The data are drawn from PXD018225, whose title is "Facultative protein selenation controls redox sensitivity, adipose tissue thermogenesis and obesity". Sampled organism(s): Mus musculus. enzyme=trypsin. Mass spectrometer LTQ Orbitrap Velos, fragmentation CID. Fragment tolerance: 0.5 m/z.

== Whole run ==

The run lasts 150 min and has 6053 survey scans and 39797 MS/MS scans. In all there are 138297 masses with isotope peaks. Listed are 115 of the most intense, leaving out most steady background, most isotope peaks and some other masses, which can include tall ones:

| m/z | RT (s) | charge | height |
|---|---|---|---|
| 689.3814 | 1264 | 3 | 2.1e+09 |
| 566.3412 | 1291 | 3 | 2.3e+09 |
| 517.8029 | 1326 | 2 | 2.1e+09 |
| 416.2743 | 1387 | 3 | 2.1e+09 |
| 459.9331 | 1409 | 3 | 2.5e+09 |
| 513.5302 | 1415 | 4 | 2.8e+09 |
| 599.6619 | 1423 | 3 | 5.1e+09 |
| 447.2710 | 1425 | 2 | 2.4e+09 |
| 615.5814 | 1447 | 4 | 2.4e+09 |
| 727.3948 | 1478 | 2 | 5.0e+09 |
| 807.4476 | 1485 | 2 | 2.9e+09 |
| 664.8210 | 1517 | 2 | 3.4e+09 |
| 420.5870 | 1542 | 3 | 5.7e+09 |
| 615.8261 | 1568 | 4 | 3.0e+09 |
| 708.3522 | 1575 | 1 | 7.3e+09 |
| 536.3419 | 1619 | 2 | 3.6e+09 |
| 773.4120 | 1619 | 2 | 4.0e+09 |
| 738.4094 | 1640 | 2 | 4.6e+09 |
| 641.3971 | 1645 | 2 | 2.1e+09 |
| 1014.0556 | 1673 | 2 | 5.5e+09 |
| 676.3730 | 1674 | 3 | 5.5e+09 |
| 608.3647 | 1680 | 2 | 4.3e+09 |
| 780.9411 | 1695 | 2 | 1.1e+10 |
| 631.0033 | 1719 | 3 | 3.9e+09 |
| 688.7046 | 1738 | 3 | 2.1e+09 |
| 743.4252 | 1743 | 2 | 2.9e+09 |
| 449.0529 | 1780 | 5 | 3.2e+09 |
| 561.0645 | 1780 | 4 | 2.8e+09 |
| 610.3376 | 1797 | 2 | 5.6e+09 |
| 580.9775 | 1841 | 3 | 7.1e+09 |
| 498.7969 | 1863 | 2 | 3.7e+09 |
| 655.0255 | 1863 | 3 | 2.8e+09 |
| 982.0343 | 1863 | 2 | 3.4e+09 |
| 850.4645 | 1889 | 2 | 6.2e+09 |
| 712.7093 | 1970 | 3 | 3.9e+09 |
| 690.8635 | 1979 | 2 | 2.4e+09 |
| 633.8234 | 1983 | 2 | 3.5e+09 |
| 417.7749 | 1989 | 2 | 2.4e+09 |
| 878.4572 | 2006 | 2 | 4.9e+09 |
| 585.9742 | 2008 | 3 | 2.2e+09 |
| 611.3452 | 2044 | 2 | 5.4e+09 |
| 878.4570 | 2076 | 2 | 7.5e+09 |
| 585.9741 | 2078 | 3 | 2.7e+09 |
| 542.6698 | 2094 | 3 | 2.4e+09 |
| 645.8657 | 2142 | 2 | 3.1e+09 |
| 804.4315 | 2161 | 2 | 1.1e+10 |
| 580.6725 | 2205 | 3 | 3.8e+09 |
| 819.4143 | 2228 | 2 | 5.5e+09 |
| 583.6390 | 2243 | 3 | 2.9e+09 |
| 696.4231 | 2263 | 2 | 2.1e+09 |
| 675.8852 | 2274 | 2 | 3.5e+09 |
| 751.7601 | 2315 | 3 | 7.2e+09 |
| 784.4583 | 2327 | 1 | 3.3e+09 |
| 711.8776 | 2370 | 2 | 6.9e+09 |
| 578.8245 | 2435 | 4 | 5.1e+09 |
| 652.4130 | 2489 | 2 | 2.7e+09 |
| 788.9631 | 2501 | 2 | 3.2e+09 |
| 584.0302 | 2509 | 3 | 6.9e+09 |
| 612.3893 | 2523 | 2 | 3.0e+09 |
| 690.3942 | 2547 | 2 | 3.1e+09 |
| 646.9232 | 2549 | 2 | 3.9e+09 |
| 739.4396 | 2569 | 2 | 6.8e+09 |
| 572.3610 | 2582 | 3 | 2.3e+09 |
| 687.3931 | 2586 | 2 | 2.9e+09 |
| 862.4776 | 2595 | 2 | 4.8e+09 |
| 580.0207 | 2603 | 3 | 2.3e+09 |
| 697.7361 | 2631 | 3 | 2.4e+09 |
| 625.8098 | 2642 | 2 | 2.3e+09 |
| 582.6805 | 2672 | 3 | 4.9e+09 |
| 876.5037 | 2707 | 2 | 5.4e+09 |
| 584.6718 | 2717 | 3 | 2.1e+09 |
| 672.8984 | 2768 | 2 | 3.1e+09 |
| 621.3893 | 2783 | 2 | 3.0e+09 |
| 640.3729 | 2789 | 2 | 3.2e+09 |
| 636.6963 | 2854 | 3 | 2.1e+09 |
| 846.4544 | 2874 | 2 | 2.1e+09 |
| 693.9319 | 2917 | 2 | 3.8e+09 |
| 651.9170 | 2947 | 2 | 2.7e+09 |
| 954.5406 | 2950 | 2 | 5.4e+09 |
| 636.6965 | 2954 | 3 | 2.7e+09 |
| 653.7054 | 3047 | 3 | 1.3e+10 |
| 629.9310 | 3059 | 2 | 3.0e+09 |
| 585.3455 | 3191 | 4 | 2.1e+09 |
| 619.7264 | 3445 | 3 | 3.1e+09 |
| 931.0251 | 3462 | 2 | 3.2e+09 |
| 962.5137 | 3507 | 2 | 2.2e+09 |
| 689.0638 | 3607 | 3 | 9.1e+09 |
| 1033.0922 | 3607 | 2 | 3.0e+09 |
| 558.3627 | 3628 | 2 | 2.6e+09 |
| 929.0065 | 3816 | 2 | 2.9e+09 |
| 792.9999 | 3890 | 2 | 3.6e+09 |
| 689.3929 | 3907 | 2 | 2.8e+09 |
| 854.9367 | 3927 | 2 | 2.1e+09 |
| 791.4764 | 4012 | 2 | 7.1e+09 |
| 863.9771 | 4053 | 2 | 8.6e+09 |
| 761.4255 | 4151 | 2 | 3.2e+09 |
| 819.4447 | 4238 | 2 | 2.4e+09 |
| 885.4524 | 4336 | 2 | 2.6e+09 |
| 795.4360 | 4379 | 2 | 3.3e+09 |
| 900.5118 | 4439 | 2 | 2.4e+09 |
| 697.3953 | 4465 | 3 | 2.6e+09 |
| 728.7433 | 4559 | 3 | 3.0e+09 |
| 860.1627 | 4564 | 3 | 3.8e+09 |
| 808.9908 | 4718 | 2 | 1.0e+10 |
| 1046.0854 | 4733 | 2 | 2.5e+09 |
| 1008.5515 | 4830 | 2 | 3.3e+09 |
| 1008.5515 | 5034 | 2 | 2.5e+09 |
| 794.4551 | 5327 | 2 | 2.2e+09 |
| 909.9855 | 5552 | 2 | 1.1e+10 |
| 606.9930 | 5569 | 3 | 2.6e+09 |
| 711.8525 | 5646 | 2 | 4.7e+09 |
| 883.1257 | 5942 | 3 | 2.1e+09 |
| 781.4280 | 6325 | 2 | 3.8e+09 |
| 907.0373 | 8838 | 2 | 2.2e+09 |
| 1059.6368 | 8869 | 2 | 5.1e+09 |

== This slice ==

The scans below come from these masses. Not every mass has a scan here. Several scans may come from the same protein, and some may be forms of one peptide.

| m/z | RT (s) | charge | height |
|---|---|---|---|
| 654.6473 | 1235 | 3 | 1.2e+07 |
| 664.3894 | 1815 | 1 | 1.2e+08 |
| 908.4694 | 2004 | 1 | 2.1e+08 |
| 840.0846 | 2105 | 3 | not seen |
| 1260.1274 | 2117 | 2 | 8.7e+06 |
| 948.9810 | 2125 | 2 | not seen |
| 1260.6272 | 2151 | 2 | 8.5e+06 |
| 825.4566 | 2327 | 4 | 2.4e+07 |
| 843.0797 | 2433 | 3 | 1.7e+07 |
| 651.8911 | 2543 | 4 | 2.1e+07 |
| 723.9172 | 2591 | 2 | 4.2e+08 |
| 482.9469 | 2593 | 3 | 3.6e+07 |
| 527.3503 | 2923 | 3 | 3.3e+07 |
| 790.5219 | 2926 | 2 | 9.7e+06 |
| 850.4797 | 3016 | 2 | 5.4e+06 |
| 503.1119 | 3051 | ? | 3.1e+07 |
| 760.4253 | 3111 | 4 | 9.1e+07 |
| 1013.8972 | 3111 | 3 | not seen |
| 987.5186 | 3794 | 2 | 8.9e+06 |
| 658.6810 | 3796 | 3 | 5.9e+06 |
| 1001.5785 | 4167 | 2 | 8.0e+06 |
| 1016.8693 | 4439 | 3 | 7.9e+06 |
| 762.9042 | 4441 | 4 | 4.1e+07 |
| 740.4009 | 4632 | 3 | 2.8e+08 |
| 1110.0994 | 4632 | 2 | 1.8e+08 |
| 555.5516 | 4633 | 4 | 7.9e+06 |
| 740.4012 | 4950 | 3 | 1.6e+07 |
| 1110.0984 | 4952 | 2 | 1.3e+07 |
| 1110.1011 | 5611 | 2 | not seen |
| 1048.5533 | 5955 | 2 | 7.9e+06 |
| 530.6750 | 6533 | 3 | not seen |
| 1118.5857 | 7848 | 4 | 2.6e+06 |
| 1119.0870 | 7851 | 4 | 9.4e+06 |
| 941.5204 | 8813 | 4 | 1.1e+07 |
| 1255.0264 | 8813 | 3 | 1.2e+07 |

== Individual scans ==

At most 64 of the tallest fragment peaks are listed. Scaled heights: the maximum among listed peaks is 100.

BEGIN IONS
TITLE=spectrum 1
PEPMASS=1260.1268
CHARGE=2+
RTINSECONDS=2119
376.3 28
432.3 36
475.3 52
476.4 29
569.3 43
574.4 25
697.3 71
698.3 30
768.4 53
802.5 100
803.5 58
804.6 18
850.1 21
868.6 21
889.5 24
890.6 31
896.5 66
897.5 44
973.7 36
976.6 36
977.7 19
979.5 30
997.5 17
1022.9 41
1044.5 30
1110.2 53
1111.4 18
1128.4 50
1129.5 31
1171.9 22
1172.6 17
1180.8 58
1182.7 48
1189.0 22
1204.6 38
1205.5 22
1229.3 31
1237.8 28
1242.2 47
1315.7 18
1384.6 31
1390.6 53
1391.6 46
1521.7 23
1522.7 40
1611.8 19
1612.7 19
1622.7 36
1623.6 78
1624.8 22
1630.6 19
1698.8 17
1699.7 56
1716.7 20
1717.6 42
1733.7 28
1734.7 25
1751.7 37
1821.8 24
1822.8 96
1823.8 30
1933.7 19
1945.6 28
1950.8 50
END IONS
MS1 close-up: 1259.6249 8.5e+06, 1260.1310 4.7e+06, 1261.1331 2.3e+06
Leading candidate: [TMT6plex]-AMHQAQTMEGC[Nethylmaleimide]SSPMVVK[TMT6plex] selected as M+1 99%
Explained peaks:
376.3,y(1)
432.3,b(2)
475.3,y(2)
569.3,b(3)
574.4,y(3)
697.3,b(4)
698.3,b(4) M+1
768.4,b(5)
802.5,y(5)
803.5,y(5) M+1
889.5,y(6)
896.5,b(6)
897.5,b(6) M+1
976.6,y(7)
977.7,y(7) M+1
979.5,b(7)-H2O
997.5,b(7)
1044.5,y(16) 2+
1128.4,b(8)
1129.5,b(8) M+1
1204.6,y(8)
1205.5,y(8) M+1
1390.6,y(10)
1391.6,y(10) M+1
1521.7,y(11)
1611.8,b(12)-H2O
1622.7,y(12)
1698.8,b(13)-H2O
1699.7,b(13)-NH3
1716.7,b(13)
1821.8,y(14)

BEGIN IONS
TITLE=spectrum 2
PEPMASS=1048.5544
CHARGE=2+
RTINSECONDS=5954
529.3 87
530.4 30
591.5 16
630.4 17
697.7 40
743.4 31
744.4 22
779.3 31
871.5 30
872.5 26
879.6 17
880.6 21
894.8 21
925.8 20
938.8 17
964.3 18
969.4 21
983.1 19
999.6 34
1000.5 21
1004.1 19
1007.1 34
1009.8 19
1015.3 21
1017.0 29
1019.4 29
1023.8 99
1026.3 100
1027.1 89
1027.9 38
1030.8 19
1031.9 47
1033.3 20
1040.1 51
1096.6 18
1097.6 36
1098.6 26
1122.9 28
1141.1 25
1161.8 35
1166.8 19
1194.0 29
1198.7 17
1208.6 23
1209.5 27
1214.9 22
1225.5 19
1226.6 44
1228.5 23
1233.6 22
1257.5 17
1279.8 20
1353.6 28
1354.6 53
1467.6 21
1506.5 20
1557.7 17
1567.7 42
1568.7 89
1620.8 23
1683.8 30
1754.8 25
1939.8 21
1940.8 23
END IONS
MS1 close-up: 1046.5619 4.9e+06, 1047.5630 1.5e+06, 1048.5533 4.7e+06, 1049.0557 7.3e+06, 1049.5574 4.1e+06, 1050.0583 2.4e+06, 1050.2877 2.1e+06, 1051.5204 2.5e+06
Leading candidate: [TMT6plex]-LADTLQQC[Nethylmaleimide]FMNTK[TMT6plex] 99%
Explained peaks:
529.3,b(3)
530.4,b(3) M+1
591.5,y(3)
630.4,b(4)
743.4,b(5)
871.5,b(6)
999.6,b(7)
1000.5,b(7) M+1
1097.6,y(6)
1098.6,y(6) M+1
1208.6,y(7)-NH3
1209.5,b(8)-H2O
1225.5,y(7)
1353.6,y(8)
1567.7,y(10)

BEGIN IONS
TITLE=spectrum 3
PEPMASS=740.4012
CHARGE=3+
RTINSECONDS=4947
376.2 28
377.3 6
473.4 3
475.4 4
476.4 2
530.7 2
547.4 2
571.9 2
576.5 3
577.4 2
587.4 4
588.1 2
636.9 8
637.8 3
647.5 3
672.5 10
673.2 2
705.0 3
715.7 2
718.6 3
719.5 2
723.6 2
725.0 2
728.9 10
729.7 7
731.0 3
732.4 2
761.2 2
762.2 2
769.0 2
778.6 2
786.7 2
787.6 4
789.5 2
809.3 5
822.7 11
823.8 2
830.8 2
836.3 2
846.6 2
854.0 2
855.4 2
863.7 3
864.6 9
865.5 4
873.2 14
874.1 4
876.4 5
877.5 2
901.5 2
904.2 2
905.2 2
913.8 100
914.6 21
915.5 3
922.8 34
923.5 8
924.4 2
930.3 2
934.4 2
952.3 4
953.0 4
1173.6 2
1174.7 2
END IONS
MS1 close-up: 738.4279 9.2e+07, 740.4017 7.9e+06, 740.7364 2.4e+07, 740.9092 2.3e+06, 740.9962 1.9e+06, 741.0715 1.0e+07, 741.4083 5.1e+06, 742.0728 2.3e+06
Leading candidate: [TMT6plex]-VSGVEC[Nethylmaleimide]MIVANDATVK[TMT6plex] 99%
Explained peaks:
376.2,y(1)
377.3,y(1) M+1
473.4,b(3)
475.4,y(2)
476.4,y(2) M+1
576.5,y(3)
587.4,b(8) 2+
647.5,y(4)
672.5,b(10) 2+
822.7,b(13) 2+
873.2,b(14) 2+
876.4,y(6)
877.5,y(6) M+1
913.8,b(15)-H2O 2+
922.8,b(15) 2+
1173.6,b(8)
1174.7,b(8) M+1

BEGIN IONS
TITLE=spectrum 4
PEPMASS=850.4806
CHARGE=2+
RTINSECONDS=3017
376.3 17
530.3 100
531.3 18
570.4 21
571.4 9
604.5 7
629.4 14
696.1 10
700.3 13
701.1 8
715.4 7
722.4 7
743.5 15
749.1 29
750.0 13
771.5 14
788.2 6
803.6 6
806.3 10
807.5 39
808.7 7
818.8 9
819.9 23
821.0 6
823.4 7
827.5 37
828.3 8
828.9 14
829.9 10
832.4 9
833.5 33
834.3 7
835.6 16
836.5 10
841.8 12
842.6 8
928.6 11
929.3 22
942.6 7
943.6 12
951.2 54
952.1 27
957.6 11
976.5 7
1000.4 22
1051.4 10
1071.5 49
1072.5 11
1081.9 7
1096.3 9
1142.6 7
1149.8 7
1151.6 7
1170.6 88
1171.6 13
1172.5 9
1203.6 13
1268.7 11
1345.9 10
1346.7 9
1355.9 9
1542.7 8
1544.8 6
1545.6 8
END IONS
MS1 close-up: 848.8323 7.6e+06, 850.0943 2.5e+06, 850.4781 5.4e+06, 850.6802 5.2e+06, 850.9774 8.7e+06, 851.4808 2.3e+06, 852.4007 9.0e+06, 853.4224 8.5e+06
Leading candidate: [TMT6plex]-DSPS[Formyl]VWAAVPGK[TMT6plex] 85%
Explained peaks:
376.3,y(1)
530.3,y(3)
531.3,y(3) M+1
629.4,y(4)
700.3,y(5)
715.4,a(5)
743.5,b(5)
771.5,y(6)
841.8,prec-H2O 2+
929.3,b(6)
957.6,y(7)
1000.4,b(7)
1071.5,b(8)
1072.5,b(8) M+1
1142.6,a(9)
1170.6,b(9)
1171.6,y(9)
1172.5,y(9) M+1
1268.7,y(10)
1355.9,y(11)

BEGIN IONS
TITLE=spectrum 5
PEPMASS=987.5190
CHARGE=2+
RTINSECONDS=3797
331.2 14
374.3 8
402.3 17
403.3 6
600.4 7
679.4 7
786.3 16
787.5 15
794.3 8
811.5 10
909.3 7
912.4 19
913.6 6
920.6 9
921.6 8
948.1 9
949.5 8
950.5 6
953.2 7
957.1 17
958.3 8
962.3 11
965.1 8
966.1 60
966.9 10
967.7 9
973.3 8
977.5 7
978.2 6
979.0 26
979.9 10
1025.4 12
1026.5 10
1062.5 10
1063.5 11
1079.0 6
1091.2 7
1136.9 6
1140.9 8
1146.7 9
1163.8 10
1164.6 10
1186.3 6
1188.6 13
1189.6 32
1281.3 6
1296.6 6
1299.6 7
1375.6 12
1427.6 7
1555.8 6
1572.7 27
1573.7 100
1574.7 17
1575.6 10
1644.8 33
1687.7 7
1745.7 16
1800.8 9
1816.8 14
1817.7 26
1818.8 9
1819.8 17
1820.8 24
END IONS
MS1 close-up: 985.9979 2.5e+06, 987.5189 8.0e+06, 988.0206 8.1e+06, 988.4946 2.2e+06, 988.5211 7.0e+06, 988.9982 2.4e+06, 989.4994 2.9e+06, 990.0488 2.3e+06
Leading candidate: [TMT6plex]-TAPTGEYLTTGSFMIR 99%
Explained peaks:
331.2,b(1)
374.3,a(2)
402.3,b(2)
403.3,b(2) M+1
600.4,b(4)
786.3,b(6)
794.3,y(7)-NH3
811.5,y(7)
912.4,y(8)
913.6,y(8) M+1
949.5,b(7)
1025.4,y(9)
1026.5,y(9) M+1
1062.5,b(8)
1163.8,b(9)
1188.6,y(10)
1299.6,y(11)-H2O
1555.8,b(13)
1572.7,y(14)

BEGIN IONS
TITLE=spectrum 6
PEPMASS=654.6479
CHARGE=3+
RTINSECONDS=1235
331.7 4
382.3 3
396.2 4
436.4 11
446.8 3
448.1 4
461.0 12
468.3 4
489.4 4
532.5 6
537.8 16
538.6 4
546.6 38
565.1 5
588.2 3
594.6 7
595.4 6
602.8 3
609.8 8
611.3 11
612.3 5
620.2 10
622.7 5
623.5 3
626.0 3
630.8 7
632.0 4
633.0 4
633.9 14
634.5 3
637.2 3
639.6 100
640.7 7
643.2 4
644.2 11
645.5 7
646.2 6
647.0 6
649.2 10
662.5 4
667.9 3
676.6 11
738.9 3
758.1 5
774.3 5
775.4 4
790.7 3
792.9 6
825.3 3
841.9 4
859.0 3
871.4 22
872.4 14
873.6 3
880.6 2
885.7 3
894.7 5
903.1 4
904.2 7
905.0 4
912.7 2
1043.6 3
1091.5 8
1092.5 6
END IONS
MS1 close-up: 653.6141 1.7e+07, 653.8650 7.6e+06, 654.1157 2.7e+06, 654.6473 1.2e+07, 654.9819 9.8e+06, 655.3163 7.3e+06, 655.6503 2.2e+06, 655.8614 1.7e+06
Leading candidate: [TMT6plex]-RFEEEGNPYYS[Formyl]SAR 45%; else [TMT6plex]-RFEEEGNPYYSS[Formyl]AR 45%
The site of the modification is ambiguous.
Explained peaks (best match):
436.4,y(7) 2+
448.1,y(4)
461.0,b(5) 2+
546.6,b(7) 2+
611.3,y(5)
612.3,y(5) M+1
644.2,b(3)-H2O
662.5,b(3)
676.6,b(9) 2+
871.4,y(7)
872.4,y(7) M+1
1091.5,b(7)
1092.5,b(7) M+1

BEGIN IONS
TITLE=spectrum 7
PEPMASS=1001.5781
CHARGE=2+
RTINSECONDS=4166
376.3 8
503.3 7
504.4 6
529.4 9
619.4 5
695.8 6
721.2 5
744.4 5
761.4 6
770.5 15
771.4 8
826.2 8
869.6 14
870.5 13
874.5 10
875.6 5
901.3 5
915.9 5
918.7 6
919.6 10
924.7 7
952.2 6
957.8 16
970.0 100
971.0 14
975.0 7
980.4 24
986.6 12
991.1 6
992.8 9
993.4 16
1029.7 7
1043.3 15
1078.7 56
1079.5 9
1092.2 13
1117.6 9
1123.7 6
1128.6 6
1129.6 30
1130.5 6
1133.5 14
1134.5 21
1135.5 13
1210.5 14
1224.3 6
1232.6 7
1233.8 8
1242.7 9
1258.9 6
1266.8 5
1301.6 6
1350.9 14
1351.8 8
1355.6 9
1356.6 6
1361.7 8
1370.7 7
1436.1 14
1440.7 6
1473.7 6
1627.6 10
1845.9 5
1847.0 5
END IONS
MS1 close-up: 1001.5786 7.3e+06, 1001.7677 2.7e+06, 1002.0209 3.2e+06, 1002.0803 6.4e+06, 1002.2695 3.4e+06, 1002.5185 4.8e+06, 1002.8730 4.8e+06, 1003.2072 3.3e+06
Leading candidate: [TMT6plex]-GLELQVMQLQQEK[TMT6plex] 90%
Explained peaks:
376.3,y(1)
529.4,b(3)
744.4,y(4)-NH3
761.4,y(4)
770.5,b(5)
771.4,b(5) M+1
869.6,b(6)
874.5,y(5)
875.6,y(5) M+1
992.8,prec-H2O 2+
993.4,prec-NH3 2+
1128.6,b(8)
1133.5,y(7)
1232.6,y(8)
1473.7,y(10)

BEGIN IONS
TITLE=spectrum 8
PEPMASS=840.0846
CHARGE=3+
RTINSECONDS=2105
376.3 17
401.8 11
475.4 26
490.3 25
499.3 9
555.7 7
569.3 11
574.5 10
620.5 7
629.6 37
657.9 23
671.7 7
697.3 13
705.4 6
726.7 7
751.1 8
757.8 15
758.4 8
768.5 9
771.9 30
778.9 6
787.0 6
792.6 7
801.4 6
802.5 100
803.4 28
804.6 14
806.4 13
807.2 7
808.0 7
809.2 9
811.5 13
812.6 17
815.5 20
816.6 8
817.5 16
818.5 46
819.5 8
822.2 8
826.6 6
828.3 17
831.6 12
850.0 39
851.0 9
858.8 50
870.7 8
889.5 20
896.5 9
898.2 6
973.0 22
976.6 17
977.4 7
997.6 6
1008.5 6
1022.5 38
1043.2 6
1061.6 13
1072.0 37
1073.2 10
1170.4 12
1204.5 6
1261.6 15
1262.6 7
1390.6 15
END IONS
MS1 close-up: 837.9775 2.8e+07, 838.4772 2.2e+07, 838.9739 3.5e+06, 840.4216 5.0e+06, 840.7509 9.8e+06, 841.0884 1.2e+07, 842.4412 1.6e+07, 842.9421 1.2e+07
Leading candidate: [TMT6plex]-AMHQAQTMEGC[Nethylmaleimide]SSPMVVK[TMT6plex] 99%
Explained peaks:
376.3,y(1)
401.8,y(5) 2+
475.4,y(2)
499.3,b(7) 2+
569.3,b(3)
574.5,y(3)
620.5,b(9)-H2O 2+
629.6,b(9) 2+
657.9,b(10) 2+
697.3,b(4)
705.4,y(4)
768.5,b(5)
771.9,b(11) 2+
802.5,y(5)
803.4,y(5) M+1
806.4,b(12)-H2O 2+
815.5,b(12) 2+
850.0,b(13)-H2O 2+
858.8,b(13) 2+
889.5,y(6)
896.5,b(6)
973.0,b(15) 2+
976.6,y(7)
977.4,y(7) M+1
997.6,b(7)
1022.5,b(16) 2+
1072.0,b(17) 2+
1204.5,y(8)
1261.6,y(9)
1262.6,y(9) M+1
1390.6,y(10)

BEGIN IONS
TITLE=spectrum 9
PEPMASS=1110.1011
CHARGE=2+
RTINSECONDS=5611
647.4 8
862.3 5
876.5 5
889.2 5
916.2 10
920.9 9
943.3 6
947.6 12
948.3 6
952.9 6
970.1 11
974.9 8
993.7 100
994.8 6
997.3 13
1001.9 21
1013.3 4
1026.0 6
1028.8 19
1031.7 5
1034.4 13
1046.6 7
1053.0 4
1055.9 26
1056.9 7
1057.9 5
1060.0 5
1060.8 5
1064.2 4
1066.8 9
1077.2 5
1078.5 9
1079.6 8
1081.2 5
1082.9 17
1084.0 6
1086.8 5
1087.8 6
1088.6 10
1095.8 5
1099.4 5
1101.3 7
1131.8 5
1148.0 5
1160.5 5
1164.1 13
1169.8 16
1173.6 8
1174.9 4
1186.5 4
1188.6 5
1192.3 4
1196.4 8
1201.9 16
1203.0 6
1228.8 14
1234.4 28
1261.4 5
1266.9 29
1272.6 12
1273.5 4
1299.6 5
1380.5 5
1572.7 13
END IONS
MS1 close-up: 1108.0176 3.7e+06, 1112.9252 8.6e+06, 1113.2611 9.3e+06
Same neutral mass as scan 3, in a different charge state, but 11 min later. Shared peaks include scan 3's b(8), y(4) and y(6).
Leading candidate: [TMT6plex]-VSGVEC[Nethylmaleimide]MIVANDATVK[TMT6plex] 90%
Explained peaks:
647.4,y(4)
876.5,y(6)
947.6,y(7)
1046.6,y(8)
1173.6,b(8)
1272.6,b(9)
1273.5,b(9) M+1
1572.7,b(12)

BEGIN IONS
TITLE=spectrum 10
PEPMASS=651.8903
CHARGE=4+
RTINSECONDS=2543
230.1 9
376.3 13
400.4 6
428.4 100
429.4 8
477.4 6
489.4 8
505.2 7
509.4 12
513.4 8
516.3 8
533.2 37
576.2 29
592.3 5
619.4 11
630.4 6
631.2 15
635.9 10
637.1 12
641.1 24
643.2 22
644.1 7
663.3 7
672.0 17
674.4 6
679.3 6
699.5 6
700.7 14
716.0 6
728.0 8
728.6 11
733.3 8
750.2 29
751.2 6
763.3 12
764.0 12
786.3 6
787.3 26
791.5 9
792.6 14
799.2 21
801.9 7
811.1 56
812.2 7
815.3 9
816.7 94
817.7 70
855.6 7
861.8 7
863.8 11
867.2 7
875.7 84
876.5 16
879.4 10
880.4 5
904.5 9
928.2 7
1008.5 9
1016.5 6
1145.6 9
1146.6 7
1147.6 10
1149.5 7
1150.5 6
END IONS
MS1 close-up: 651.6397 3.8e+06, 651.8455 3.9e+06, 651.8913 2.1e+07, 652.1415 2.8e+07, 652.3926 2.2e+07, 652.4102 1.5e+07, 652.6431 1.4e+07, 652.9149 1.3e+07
Leading candidate: [TMT6plex]-QFSSAEEAALK[TMT6plex]EPIIK[TMT6plex]R 99%
Explained peaks:
428.4,y(5) 2+
477.4,a(2)
505.2,b(2)
509.4,y(9) 3+
533.2,y(10) 3+
576.2,y(11) 3+ or b(9) 2+
592.3,b(3)
619.4,y(12) 3+
679.3,b(4)
728.0,y(8) 2+
733.3,b(5)-NH3
750.2,b(5) or y(16) 3+
764.0,y(9) 2+
799.2,y(10) 2+
801.9,b(11)-H2O 2+
811.1,b(11) 2+ or b(16) 3+
855.6,y(5)
863.8,y(11) 2+
875.7,b(12) 2+
879.4,b(6)
880.4,b(6) M+1
928.2,y(12) 2+
1008.5,b(7)

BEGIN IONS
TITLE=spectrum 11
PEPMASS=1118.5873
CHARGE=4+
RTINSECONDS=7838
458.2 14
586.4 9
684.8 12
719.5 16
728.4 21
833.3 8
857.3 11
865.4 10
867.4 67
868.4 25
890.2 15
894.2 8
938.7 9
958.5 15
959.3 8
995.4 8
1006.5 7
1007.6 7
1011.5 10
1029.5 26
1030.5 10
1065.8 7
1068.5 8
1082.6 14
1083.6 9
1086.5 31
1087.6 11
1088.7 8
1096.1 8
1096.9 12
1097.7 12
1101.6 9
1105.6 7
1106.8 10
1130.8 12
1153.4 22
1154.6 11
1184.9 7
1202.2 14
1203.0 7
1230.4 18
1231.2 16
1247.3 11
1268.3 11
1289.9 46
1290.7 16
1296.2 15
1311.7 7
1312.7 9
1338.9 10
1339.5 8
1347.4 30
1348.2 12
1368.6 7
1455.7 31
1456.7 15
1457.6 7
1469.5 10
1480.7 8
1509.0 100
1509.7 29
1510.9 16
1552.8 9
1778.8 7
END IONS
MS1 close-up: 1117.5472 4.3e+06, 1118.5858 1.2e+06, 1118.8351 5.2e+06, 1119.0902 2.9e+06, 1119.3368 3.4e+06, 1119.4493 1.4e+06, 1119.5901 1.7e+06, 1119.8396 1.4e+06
Leading candidate: [TMT6plex]-YTLSYTAGPQGSPLLDPDIQITGNNIM[Oxidation]LVASQPALQGPER 90%
Explained peaks:
458.2,y(4)
586.4,y(5)
684.8,b(11) 2+
728.4,b(12) 2+
857.3,b(5)
867.4,y(8)
868.4,y(8) M+1
958.5,b(6)
959.3,b(6) M+1
995.4,y(9)
1006.5,y(19) 2+
1011.5,b(7)-H2O
1029.5,b(7)
1030.5,b(7) M+1
1068.5,b(8)-H2O
1082.6,y(10)
1083.6,y(10) M+1
1086.5,b(8)
1087.6,b(8) M+1
1153.4,y(11)
1154.6,y(11) M+1
1289.9,y(24) 2+
1311.7,b(10)
1347.4,y(25) 2+
1368.6,b(11)
1455.7,b(12)
1456.7,b(12) M+1
1480.7,b(26) 2+
1509.0,y(28) 2+
1778.8,b(15)

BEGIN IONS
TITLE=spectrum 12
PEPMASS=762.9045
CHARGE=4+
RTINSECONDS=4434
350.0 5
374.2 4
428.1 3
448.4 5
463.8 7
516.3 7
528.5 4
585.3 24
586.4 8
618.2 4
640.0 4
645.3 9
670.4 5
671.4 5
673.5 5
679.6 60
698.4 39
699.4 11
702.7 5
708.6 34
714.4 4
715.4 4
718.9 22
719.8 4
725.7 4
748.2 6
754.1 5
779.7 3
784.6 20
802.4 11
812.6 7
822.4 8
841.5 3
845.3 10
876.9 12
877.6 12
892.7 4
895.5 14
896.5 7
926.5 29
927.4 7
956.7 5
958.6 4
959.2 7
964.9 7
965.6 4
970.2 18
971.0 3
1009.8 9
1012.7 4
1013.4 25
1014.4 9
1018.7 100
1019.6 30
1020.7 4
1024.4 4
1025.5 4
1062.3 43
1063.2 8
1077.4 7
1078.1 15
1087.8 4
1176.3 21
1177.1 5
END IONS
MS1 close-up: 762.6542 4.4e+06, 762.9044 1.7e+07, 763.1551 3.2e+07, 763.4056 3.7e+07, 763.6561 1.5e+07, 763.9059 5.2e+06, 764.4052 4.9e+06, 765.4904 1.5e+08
Leading candidate: [TMT6plex]-GSPGGLC[Nethylmaleimide]SPSVEEK[TMT6plex]LEHLENQVR 99%
Explained peaks:
374.2,b(2)
516.3,y(4)
585.3,b(5)
586.4,b(5) M+1
645.3,y(5)
670.4,a(6)
679.6,y(15) 3+
698.4,b(6)
699.4,b(6) M+1
708.6,y(16) 3+
784.6,y(17) 3+
802.4,b(18) 3+
812.6,y(11) 2+
822.4,y(18) 3+
845.3,b(19) 3+
876.9,y(12) 2+
895.5,y(7)
896.5,y(7) M+1
926.5,b(7) or y(13) 2+
956.7,b(14) 2+
970.2,y(14) 2+
1009.8,y(15)-H2O 2+
1013.4,b(8)
1014.4,b(8) M+1
1018.7,y(15) 2+
1024.4,y(8)
1062.3,y(16) 2+
1176.3,y(17) 2+

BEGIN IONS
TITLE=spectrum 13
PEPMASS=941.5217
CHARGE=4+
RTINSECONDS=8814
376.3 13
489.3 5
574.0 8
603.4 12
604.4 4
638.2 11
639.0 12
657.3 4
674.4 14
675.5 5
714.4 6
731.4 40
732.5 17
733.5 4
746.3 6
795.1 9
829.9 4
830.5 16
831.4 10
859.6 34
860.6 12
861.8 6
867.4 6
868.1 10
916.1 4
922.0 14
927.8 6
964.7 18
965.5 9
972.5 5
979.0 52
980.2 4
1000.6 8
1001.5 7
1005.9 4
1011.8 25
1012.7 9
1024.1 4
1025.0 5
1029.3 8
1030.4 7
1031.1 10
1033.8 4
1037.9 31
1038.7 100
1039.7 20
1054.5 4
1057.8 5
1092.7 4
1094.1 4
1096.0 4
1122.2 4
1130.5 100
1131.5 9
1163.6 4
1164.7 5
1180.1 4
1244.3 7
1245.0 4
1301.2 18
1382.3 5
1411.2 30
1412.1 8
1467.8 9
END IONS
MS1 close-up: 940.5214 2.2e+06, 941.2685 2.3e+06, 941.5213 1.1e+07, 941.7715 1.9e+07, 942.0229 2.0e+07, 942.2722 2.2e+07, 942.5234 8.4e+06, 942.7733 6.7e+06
Leading candidate: [TMT6plex]-K[TMT6plex]MDVTIEPSEEPLFPADELYGIVGANLK[TMT6plex] 99%
Explained peaks:
376.3,y(1)
489.3,y(2)
574.0,b(6) 2+
603.4,y(3)
604.4,y(3) M+1
638.2,b(7) 2+
674.4,y(4)
675.5,y(4) M+1
714.4,y(5)-NH3
731.4,y(5)
732.5,y(5) M+1
795.1,b(10) 2+
830.5,y(6)
831.4,y(6) M+1
859.6,b(11) 2+
964.7,b(13) 2+
1000.6,y(8)
1029.3,b(14)-H2O 2+
1037.9,b(14) 2+
1122.2,b(16) 2+
1163.6,y(9)
1244.3,b(18) 2+
1301.2,b(19) 2+
1382.3,b(20) 2+
1411.2,b(21) 2+

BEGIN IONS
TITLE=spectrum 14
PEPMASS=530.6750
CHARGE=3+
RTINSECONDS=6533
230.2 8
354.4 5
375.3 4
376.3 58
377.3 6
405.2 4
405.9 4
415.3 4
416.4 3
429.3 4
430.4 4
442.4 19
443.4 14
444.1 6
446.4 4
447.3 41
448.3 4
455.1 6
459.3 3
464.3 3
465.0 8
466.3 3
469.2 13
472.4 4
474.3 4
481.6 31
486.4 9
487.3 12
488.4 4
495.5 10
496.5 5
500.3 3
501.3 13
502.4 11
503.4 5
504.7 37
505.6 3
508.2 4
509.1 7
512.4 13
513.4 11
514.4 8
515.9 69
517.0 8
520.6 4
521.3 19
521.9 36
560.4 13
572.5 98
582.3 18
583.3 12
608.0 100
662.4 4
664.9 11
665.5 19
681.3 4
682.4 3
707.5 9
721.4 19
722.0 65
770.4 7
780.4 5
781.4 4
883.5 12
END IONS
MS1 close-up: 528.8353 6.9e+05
Leading candidate: [TMT6plex]-AVLDAAIFLAK[TMT6plex] 99%
Explained peaks:
376.3,y(1)
377.3,y(1) M+1
429.3,y(2)-H2O
442.4,b(7) 2+
446.4,y(6) 2+
447.3,y(2)
448.3,y(2) M+1
481.6,y(7) 2+
515.9,b(8) 2+
560.4,y(3)
572.5,b(9) 2+
608.0,b(10) 2+
707.5,y(4)
770.4,b(6)
883.5,b(7)

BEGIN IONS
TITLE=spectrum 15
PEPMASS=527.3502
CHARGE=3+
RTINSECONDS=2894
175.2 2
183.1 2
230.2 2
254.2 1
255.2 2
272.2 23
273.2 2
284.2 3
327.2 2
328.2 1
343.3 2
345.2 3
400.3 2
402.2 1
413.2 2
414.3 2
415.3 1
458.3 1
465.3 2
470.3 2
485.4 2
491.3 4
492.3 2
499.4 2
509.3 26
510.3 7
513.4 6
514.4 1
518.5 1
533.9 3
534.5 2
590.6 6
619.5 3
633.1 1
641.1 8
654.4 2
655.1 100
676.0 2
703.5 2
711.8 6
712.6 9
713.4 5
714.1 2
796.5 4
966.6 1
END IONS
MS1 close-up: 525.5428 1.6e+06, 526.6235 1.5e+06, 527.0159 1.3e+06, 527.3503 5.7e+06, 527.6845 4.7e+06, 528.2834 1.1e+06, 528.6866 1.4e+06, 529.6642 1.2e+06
Leading candidate: [TMT6plex]-LGIPVK[TMT6plex]LEPR 99%
Explained peaks:
175.2,y(1)
272.2,y(2)
513.4,b(3)
533.9,b(6) 2+
590.6,b(7) 2+
619.5,y(9) 2+
655.1,b(8) 2+

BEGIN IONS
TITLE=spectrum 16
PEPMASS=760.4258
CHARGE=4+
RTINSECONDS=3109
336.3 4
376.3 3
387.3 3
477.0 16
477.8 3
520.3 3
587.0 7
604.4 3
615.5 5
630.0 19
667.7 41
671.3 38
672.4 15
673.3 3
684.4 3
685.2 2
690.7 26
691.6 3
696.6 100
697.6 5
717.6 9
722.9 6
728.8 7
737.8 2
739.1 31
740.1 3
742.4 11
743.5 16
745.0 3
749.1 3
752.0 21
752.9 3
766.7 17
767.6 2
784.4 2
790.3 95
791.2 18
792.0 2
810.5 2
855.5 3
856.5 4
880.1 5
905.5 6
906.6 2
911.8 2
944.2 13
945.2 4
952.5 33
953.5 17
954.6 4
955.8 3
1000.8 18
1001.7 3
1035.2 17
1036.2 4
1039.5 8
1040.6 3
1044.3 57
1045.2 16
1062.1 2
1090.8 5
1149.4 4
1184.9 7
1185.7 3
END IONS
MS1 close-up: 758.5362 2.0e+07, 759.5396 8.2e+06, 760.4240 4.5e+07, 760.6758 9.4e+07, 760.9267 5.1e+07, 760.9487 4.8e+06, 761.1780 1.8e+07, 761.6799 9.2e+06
Leading candidate: [TMT6plex]-K[TMT6plex]ADGPRPSLDYVELSPLAPSSPQR 90%
Explained peaks:
477.0,y(9) 2+
630.0,b(13) 3+
667.7,b(14) 3+
671.3,y(6)
672.4,y(6) M+1
696.6,b(15) 3+
742.4,y(7)
766.7,b(17) 3+
790.3,b(18) 3+
855.5,y(8)
944.2,b(13) 2+
952.5,y(9)
953.5,y(9) M+1
1000.8,b(14) 2+
1035.2,b(15)-H2O 2+
1039.5,y(10)
1040.6,y(10) M+1
1044.3,b(15) 2+

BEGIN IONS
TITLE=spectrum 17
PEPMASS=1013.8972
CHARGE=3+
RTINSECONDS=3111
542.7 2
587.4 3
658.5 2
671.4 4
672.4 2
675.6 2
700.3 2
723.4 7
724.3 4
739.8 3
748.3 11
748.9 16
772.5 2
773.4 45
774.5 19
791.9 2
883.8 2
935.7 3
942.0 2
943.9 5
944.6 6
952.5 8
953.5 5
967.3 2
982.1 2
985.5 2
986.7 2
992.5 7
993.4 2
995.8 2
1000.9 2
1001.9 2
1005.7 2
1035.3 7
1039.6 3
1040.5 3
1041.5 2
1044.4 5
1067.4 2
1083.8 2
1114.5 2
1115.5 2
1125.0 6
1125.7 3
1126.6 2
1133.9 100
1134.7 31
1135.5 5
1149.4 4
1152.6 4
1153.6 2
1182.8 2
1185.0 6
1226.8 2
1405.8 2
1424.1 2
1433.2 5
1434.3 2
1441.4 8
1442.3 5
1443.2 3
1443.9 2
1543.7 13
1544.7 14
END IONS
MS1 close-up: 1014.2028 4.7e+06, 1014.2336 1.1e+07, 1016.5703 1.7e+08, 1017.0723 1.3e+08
Leading candidate: [TMT6plex]-K[TMT6plex]ADGPRPSLDYVELSPLAPSSPQR selected as M+1 90%
Explained peaks:
587.4,b(1)
658.5,b(2)
671.4,y(6)
672.4,y(6) M+1
748.3,b(10) 2+
773.4,b(3)
774.5,b(3) M+1
952.5,y(9)
953.5,y(9) M+1
1039.6,y(10)
1040.5,y(10) M+1
1133.9,y(21) 2+
1149.4,b(17) 2+
1152.6,y(11)
1153.6,y(11) M+1
1226.8,y(23) 2+
1543.7,y(14)
1544.7,y(14) M+1

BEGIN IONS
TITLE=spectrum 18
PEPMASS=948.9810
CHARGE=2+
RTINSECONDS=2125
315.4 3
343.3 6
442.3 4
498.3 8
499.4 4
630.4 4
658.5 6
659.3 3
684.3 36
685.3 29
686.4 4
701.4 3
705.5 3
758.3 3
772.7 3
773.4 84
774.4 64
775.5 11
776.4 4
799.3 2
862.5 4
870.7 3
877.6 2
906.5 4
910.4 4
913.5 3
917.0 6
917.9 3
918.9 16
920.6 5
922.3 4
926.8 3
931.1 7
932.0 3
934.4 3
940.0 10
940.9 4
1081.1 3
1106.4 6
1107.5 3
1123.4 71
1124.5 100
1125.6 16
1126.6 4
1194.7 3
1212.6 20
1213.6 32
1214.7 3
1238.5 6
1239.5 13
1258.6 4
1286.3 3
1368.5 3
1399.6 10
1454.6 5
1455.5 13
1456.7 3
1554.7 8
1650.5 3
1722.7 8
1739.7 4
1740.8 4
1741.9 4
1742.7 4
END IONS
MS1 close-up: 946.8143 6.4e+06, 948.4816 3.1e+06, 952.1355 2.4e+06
Leading candidate: [TMT6plex]-LVSEDPIN[Deamidated]DGEWHR 60%; else [TMT6plex]-LVSEDPINDGEWHR selected as M+1 25%
Deamidation and a 13C precursor both add about 1 Da.
Explained peaks (best match):
315.4,a(1)
343.3,b(1)
442.3,b(2)
498.3,y(3)
630.4,a(4)
658.5,b(4)
659.3,b(4) M+1
684.3,y(5)
773.4,b(5)
799.3,y(6)
940.0,prec-H2O 2+
1106.4,y(9)-H2O
1124.5,y(9)
1125.6,y(9) M+1
1213.6,b(9)
1214.7,b(9) M+1
1239.5,y(10)
1368.5,y(11)
1399.6,b(11)
1455.5,y(12)
1554.7,y(13)
1722.7,b(13)

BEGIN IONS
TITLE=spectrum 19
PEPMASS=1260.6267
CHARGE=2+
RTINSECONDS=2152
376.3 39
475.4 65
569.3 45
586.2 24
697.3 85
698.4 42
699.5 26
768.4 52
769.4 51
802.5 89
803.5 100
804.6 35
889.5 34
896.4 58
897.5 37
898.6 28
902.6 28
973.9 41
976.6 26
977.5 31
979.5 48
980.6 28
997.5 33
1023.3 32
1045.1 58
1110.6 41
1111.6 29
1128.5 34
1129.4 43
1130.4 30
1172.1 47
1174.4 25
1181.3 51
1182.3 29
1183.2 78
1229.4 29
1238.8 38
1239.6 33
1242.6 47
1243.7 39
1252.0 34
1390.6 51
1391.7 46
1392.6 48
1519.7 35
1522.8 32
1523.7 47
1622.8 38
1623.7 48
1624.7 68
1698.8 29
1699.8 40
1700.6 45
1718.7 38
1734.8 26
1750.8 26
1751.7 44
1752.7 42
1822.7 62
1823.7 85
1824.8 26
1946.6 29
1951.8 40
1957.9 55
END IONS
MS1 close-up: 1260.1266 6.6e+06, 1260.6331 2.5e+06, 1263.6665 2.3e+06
Leading candidate: [TMT6plex]-AMHQAQTMEGC[Nethylmaleimide]SSPMVVK[TMT6plex] selected as M+2 99%
Explained peaks:
376.3,y(1)
475.4,y(2)
569.3,b(3)
697.3,b(4)
698.4,b(4) M+1
768.4,b(5)
802.5,y(5)
889.5,y(6)
896.4,b(6)
897.5,b(6) M+1
902.6,y(14)-H2O 2+
976.6,y(7)
979.5,b(7)-H2O
997.5,b(7)
1110.6,b(8)-H2O
1128.5,b(8)
1390.6,y(10)
1391.7,y(10) M+1
1622.8,y(12)
1698.8,b(13)-H2O
1750.8,y(13)

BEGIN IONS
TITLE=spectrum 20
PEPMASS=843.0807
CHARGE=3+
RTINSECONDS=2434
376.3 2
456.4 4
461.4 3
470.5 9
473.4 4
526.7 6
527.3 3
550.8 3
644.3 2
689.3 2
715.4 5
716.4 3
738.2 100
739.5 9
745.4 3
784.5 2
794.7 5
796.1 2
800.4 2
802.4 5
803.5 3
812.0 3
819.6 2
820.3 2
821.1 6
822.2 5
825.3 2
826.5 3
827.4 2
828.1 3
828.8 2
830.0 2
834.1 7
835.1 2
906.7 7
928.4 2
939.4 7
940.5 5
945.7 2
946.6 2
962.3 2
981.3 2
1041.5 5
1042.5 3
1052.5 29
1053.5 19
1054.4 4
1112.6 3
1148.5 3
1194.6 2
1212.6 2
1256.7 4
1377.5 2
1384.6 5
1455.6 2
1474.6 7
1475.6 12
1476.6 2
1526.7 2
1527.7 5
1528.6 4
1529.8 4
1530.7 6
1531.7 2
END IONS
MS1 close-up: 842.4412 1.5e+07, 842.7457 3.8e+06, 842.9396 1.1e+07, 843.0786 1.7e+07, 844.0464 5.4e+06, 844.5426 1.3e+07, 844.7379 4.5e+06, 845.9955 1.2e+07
Leading candidate: [TMT6plex]-LQEDSHIPPGYISQEAC[Nethylmaleimide]ER selected as M+1 90%
Explained peaks:
470.5,b(6) 2+
689.3,y(11) 2+
715.4,b(4)
716.4,b(4) M+1
738.2,y(12) 2+
802.4,b(5)
803.5,b(5) M+1
834.1,b(13) 2+
939.4,b(6)
940.5,b(6) M+1
1052.5,b(7)
1053.5,b(7) M+1
1377.5,y(11)
1474.6,y(12)

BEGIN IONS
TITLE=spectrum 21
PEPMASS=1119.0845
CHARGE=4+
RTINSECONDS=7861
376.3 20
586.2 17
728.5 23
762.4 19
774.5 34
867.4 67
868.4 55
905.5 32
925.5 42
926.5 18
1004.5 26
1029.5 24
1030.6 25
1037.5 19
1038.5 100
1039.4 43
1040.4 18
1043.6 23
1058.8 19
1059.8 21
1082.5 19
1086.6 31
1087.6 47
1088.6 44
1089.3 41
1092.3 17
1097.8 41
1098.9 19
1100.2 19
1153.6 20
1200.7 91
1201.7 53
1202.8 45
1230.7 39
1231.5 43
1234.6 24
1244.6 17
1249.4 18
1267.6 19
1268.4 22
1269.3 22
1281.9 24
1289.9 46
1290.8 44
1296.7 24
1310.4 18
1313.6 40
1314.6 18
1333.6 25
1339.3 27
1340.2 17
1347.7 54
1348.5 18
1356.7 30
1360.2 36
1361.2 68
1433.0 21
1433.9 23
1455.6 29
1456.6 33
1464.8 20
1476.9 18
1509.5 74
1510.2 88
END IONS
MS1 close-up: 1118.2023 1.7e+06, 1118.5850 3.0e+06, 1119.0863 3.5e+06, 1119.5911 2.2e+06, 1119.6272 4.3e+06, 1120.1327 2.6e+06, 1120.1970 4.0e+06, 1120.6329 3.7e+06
Leading candidate: [TMT6plex]-YTLSYTAGPQGSPLLDPDIQITGNNIM[Oxidation]LVASQPALQGPER selected as M+2 20%; else [TMT6plex]-YTLSYTAGPQGSPLLDPDIQITGNN[Deamidated]IM[Oxidation]LVASQPALQGPER selected as M+1 15%; else [TMT6plex]-YTLSYTAGPQGSPLLDPDIQITGN[Deamidated]NIM[Oxidation]LVASQPALQGPER selected as M+1 15%
Deamidation and a 13C precursor both add about 1 Da.
Explained peaks (best match):
586.2,y(5)
728.5,b(12) 2+
867.4,y(8)
1029.5,b(7)
1082.5,y(10)
1086.6,b(8)
1153.6,y(11)
1230.7,b(21) 2+
1234.6,y(12)-H2O
1289.9,y(24) 2+
1455.6,b(12)
1456.6,b(12) M+1

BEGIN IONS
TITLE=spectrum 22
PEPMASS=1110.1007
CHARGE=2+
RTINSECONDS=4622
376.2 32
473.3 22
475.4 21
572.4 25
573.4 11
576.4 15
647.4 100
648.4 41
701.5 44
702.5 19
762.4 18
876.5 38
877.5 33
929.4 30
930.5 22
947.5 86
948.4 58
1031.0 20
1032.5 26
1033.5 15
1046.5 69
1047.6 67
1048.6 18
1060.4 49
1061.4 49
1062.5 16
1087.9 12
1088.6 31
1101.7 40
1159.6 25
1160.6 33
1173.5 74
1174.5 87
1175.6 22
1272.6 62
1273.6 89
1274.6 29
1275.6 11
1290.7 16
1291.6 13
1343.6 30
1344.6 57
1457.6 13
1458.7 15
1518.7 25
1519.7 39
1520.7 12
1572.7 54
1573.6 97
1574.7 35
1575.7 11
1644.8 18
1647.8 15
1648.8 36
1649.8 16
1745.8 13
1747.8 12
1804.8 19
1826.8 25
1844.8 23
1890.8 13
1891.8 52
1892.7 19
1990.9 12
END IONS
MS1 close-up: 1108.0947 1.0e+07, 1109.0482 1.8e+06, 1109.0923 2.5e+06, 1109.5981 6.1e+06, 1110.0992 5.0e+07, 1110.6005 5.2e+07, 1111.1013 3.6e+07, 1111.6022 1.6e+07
Same precursor as scan 9, but 16 min earlier. Shared peaks include scan 9's b(8), b(9), b(12), y(4), y(6), y(7) and y(8).
Leading candidate: [TMT6plex]-VSGVEC[Nethylmaleimide]MIVANDATVK[TMT6plex] 99%
Explained peaks:
376.2,y(1)
473.3,b(3)
475.4,y(2)
572.4,b(4)
573.4,b(4) M+1
576.4,y(3)
647.4,y(4)
648.4,y(4) M+1
701.5,b(5)
702.5,b(5) M+1
762.4,y(5)
876.5,y(6)
929.4,b(6)
930.5,b(6) M+1
947.5,y(7)
948.4,y(7) M+1
1032.5,a(7)
1046.5,y(8)
1060.4,b(7)
1159.6,y(9)
1173.5,b(8)
1272.6,b(9)
1290.7,y(10)
1291.6,y(10) M+1
1343.6,b(10)
1457.6,b(11)
1458.7,b(11) M+1
1518.7,y(11)
1572.7,b(12)
1647.8,y(12)
1826.8,b(15)-NH3
1890.8,y(15)

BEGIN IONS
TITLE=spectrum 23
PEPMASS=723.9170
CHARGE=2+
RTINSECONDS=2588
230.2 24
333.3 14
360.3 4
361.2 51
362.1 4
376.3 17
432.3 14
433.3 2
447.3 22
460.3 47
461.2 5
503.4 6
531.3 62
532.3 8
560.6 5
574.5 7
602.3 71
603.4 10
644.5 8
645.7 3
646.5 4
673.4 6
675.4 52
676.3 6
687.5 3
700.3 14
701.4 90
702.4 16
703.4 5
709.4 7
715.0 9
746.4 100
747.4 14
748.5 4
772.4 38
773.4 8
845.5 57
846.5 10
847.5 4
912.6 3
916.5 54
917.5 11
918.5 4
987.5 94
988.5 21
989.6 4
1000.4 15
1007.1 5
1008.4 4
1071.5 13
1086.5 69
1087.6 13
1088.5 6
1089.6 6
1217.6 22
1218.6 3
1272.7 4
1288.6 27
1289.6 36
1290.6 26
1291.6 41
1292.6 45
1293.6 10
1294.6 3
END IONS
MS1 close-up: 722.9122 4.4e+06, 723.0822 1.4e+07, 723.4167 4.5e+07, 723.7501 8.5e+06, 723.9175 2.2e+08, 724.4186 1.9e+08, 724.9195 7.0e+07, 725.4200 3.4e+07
Leading candidate: [TMT6plex]-MVAAVAC[Nethylmaleimide]AK[TMT6plex] 99%
Explained peaks:
333.3,a(1)
361.2,b(1)
362.1,b(1) M+1
376.3,y(1)
432.3,a(2)
447.3,y(2)
460.3,b(2)
461.2,b(2) M+1
503.4,a(3)
531.3,b(3)
532.3,b(3) M+1
602.3,b(4)
603.4,b(4) M+1
673.4,a(5)
675.4,y(3)
676.3,y(3) M+1
701.4,b(5)
702.4,b(5) M+1
715.0,prec-H2O 2+
746.4,y(4)
747.4,y(4) M+1
772.4,b(6)
773.4,b(6) M+1
845.5,y(5)
846.5,y(5) M+1
916.5,y(6)
917.5,y(6) M+1
987.5,y(7)
988.5,y(7) M+1
1000.4,b(7)
1071.5,b(8)
1086.5,y(8)
1087.6,y(8) M+1

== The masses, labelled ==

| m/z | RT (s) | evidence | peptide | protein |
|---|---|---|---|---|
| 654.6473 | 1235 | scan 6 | [TMT6plex]-RFEEEGNPYYS[Formyl]SAR (site uncertain) | Mccc2 |
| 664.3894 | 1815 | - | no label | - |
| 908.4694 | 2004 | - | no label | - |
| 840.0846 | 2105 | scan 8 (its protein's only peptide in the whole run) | [TMT6plex]-AMHQAQTMEGC[Nethylmaleimide]SSPMVVK[TMT6plex] | Celf1 (rests on one peptide) |
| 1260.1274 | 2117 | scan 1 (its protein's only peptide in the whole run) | [TMT6plex]-AMHQAQTMEGC[Nethylmaleimide]SSPMVVK[TMT6plex] selected as M+1 | Celf1 (rests on one peptide) |
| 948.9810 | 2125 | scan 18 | [TMT6plex]-LVSEDPIN[Deamidated]DGEWHR (uncertain) | Hspg2 |
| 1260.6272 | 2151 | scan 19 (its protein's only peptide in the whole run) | [TMT6plex]-AMHQAQTMEGC[Nethylmaleimide]SSPMVVK[TMT6plex] selected as M+2 | Celf1 (rests on one peptide) |
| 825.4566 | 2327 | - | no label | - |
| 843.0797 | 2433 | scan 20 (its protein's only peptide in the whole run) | [TMT6plex]-LQEDSHIPPGYISQEAC[Nethylmaleimide]ER selected as M+1 | Triobp (rests on one peptide) |
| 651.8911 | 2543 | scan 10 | [TMT6plex]-QFSSAEEAALK[TMT6plex]EPIIK[TMT6plex]R | Mccc2 |
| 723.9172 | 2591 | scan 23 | [TMT6plex]-MVAAVAC[Nethylmaleimide]AK[TMT6plex] | Mccc2 |
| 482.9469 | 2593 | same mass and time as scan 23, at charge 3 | [TMT6plex]-MVAAVAC[Nethylmaleimide]AK[TMT6plex] | Mccc2 |
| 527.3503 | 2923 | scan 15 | [TMT6plex]-LGIPVK[TMT6plex]LEPR | Hspg2 |
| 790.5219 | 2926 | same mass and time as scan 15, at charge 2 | [TMT6plex]-LGIPVK[TMT6plex]LEPR | Hspg2 |
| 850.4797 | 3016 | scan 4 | [TMT6plex]-DSPS[Formyl]VWAAVPGK[TMT6plex] | Pfn1 |
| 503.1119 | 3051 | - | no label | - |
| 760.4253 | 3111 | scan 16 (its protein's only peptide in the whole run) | [TMT6plex]-K[TMT6plex]ADGPRPSLDYVELSPLAPSSPQR | Triobp (rests on one peptide) |
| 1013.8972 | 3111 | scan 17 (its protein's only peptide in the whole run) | [TMT6plex]-K[TMT6plex]ADGPRPSLDYVELSPLAPSSPQR selected as M+1 | Triobp (rests on one peptide) |
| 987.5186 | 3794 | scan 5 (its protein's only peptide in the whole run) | [TMT6plex]-TAPTGEYLTTGSFMIR | Nemf (rests on one peptide) |
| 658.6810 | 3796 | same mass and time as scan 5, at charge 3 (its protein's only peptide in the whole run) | [TMT6plex]-TAPTGEYLTTGSFMIR | Nemf (rests on one peptide) |
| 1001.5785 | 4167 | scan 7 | [TMT6plex]-GLELQVMQLQQEK[TMT6plex] | Fyco1 |
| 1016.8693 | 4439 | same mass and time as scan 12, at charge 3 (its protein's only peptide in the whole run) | [TMT6plex]-GSPGGLC[Nethylmaleimide]SPSVEEK[TMT6plex]LEHLENQVR | Bri3bp (rests on one peptide) |
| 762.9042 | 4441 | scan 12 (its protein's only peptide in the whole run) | [TMT6plex]-GSPGGLC[Nethylmaleimide]SPSVEEK[TMT6plex]LEHLENQVR | Bri3bp (rests on one peptide) |
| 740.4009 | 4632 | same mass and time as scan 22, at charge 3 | [TMT6plex]-VSGVEC[Nethylmaleimide]MIVANDATVK[TMT6plex] | Mccc2 |
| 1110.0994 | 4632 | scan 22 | [TMT6plex]-VSGVEC[Nethylmaleimide]MIVANDATVK[TMT6plex] | Mccc2 |
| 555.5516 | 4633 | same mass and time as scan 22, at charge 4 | [TMT6plex]-VSGVEC[Nethylmaleimide]MIVANDATVK[TMT6plex] | Mccc2 |
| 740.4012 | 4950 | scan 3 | [TMT6plex]-VSGVEC[Nethylmaleimide]MIVANDATVK[TMT6plex] | Mccc2 |
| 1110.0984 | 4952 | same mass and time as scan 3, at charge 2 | [TMT6plex]-VSGVEC[Nethylmaleimide]MIVANDATVK[TMT6plex] | Mccc2 |
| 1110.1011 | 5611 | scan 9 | [TMT6plex]-VSGVEC[Nethylmaleimide]MIVANDATVK[TMT6plex] | Mccc2 |
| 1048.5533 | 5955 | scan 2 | [TMT6plex]-LADTLQQC[Nethylmaleimide]FMNTK[TMT6plex] | Fyco1 |
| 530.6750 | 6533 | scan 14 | [TMT6plex]-AVLDAAIFLAK[TMT6plex] | Mtmr6 |
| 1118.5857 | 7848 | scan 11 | [TMT6plex]-YTLSYTAGPQGSPLLDPDIQITGNNIM[Oxidation]LVASQPALQGPER | Hspg2 |
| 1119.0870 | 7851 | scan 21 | [TMT6plex]-YTLSYTAGPQGSPLLDPDIQITGNNIM[Oxidation]LVASQPALQGPER selected as M+2 (only a guess) | Hspg2, if the peptide is right |
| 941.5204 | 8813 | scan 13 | [TMT6plex]-K[TMT6plex]MDVTIEPSEEPLFPADELYGIVGANLK[TMT6plex] | Mccc2 |
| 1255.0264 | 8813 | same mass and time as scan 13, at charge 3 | [TMT6plex]-K[TMT6plex]MDVTIEPSEEPLFPADELYGIVGANLK[TMT6plex] | Mccc2 |

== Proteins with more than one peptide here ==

- Scans 2 and 7: 2 peptides of FYVE and coiled-coil domain-containing protein 1 (Fyco1, Q8VDC1). These scans cover residues 117-129 and 905-917 of its 1437 residues.
- Scans 3, 6, 9, 10, 13, 22 and 23: 5 peptides of Methylcrotonoyl-CoA carboxylase beta chain, mitochondrial (Mccc2, Q3ULD5). These scans cover residues 126-141, 299-326, 425-433 and 496-525 of its 563 residues.
- Scans 11, 15 and 18: 3 peptides of Basement membrane-specific heparan sulfate proteoglycan core protein (Hspg2, E9PZ16). These scans cover residues 1417-1456, 3146-3155 and 4274-4287 of its 4383 residues. Scan 21 may belong here too.
- Scans 16, 17 and 20: 2 peptides of TRIO and F-actin-binding protein (Triobp, Q99KW3). These scans cover residues 1584-1607 and 1745-1763 of its 2014 residues.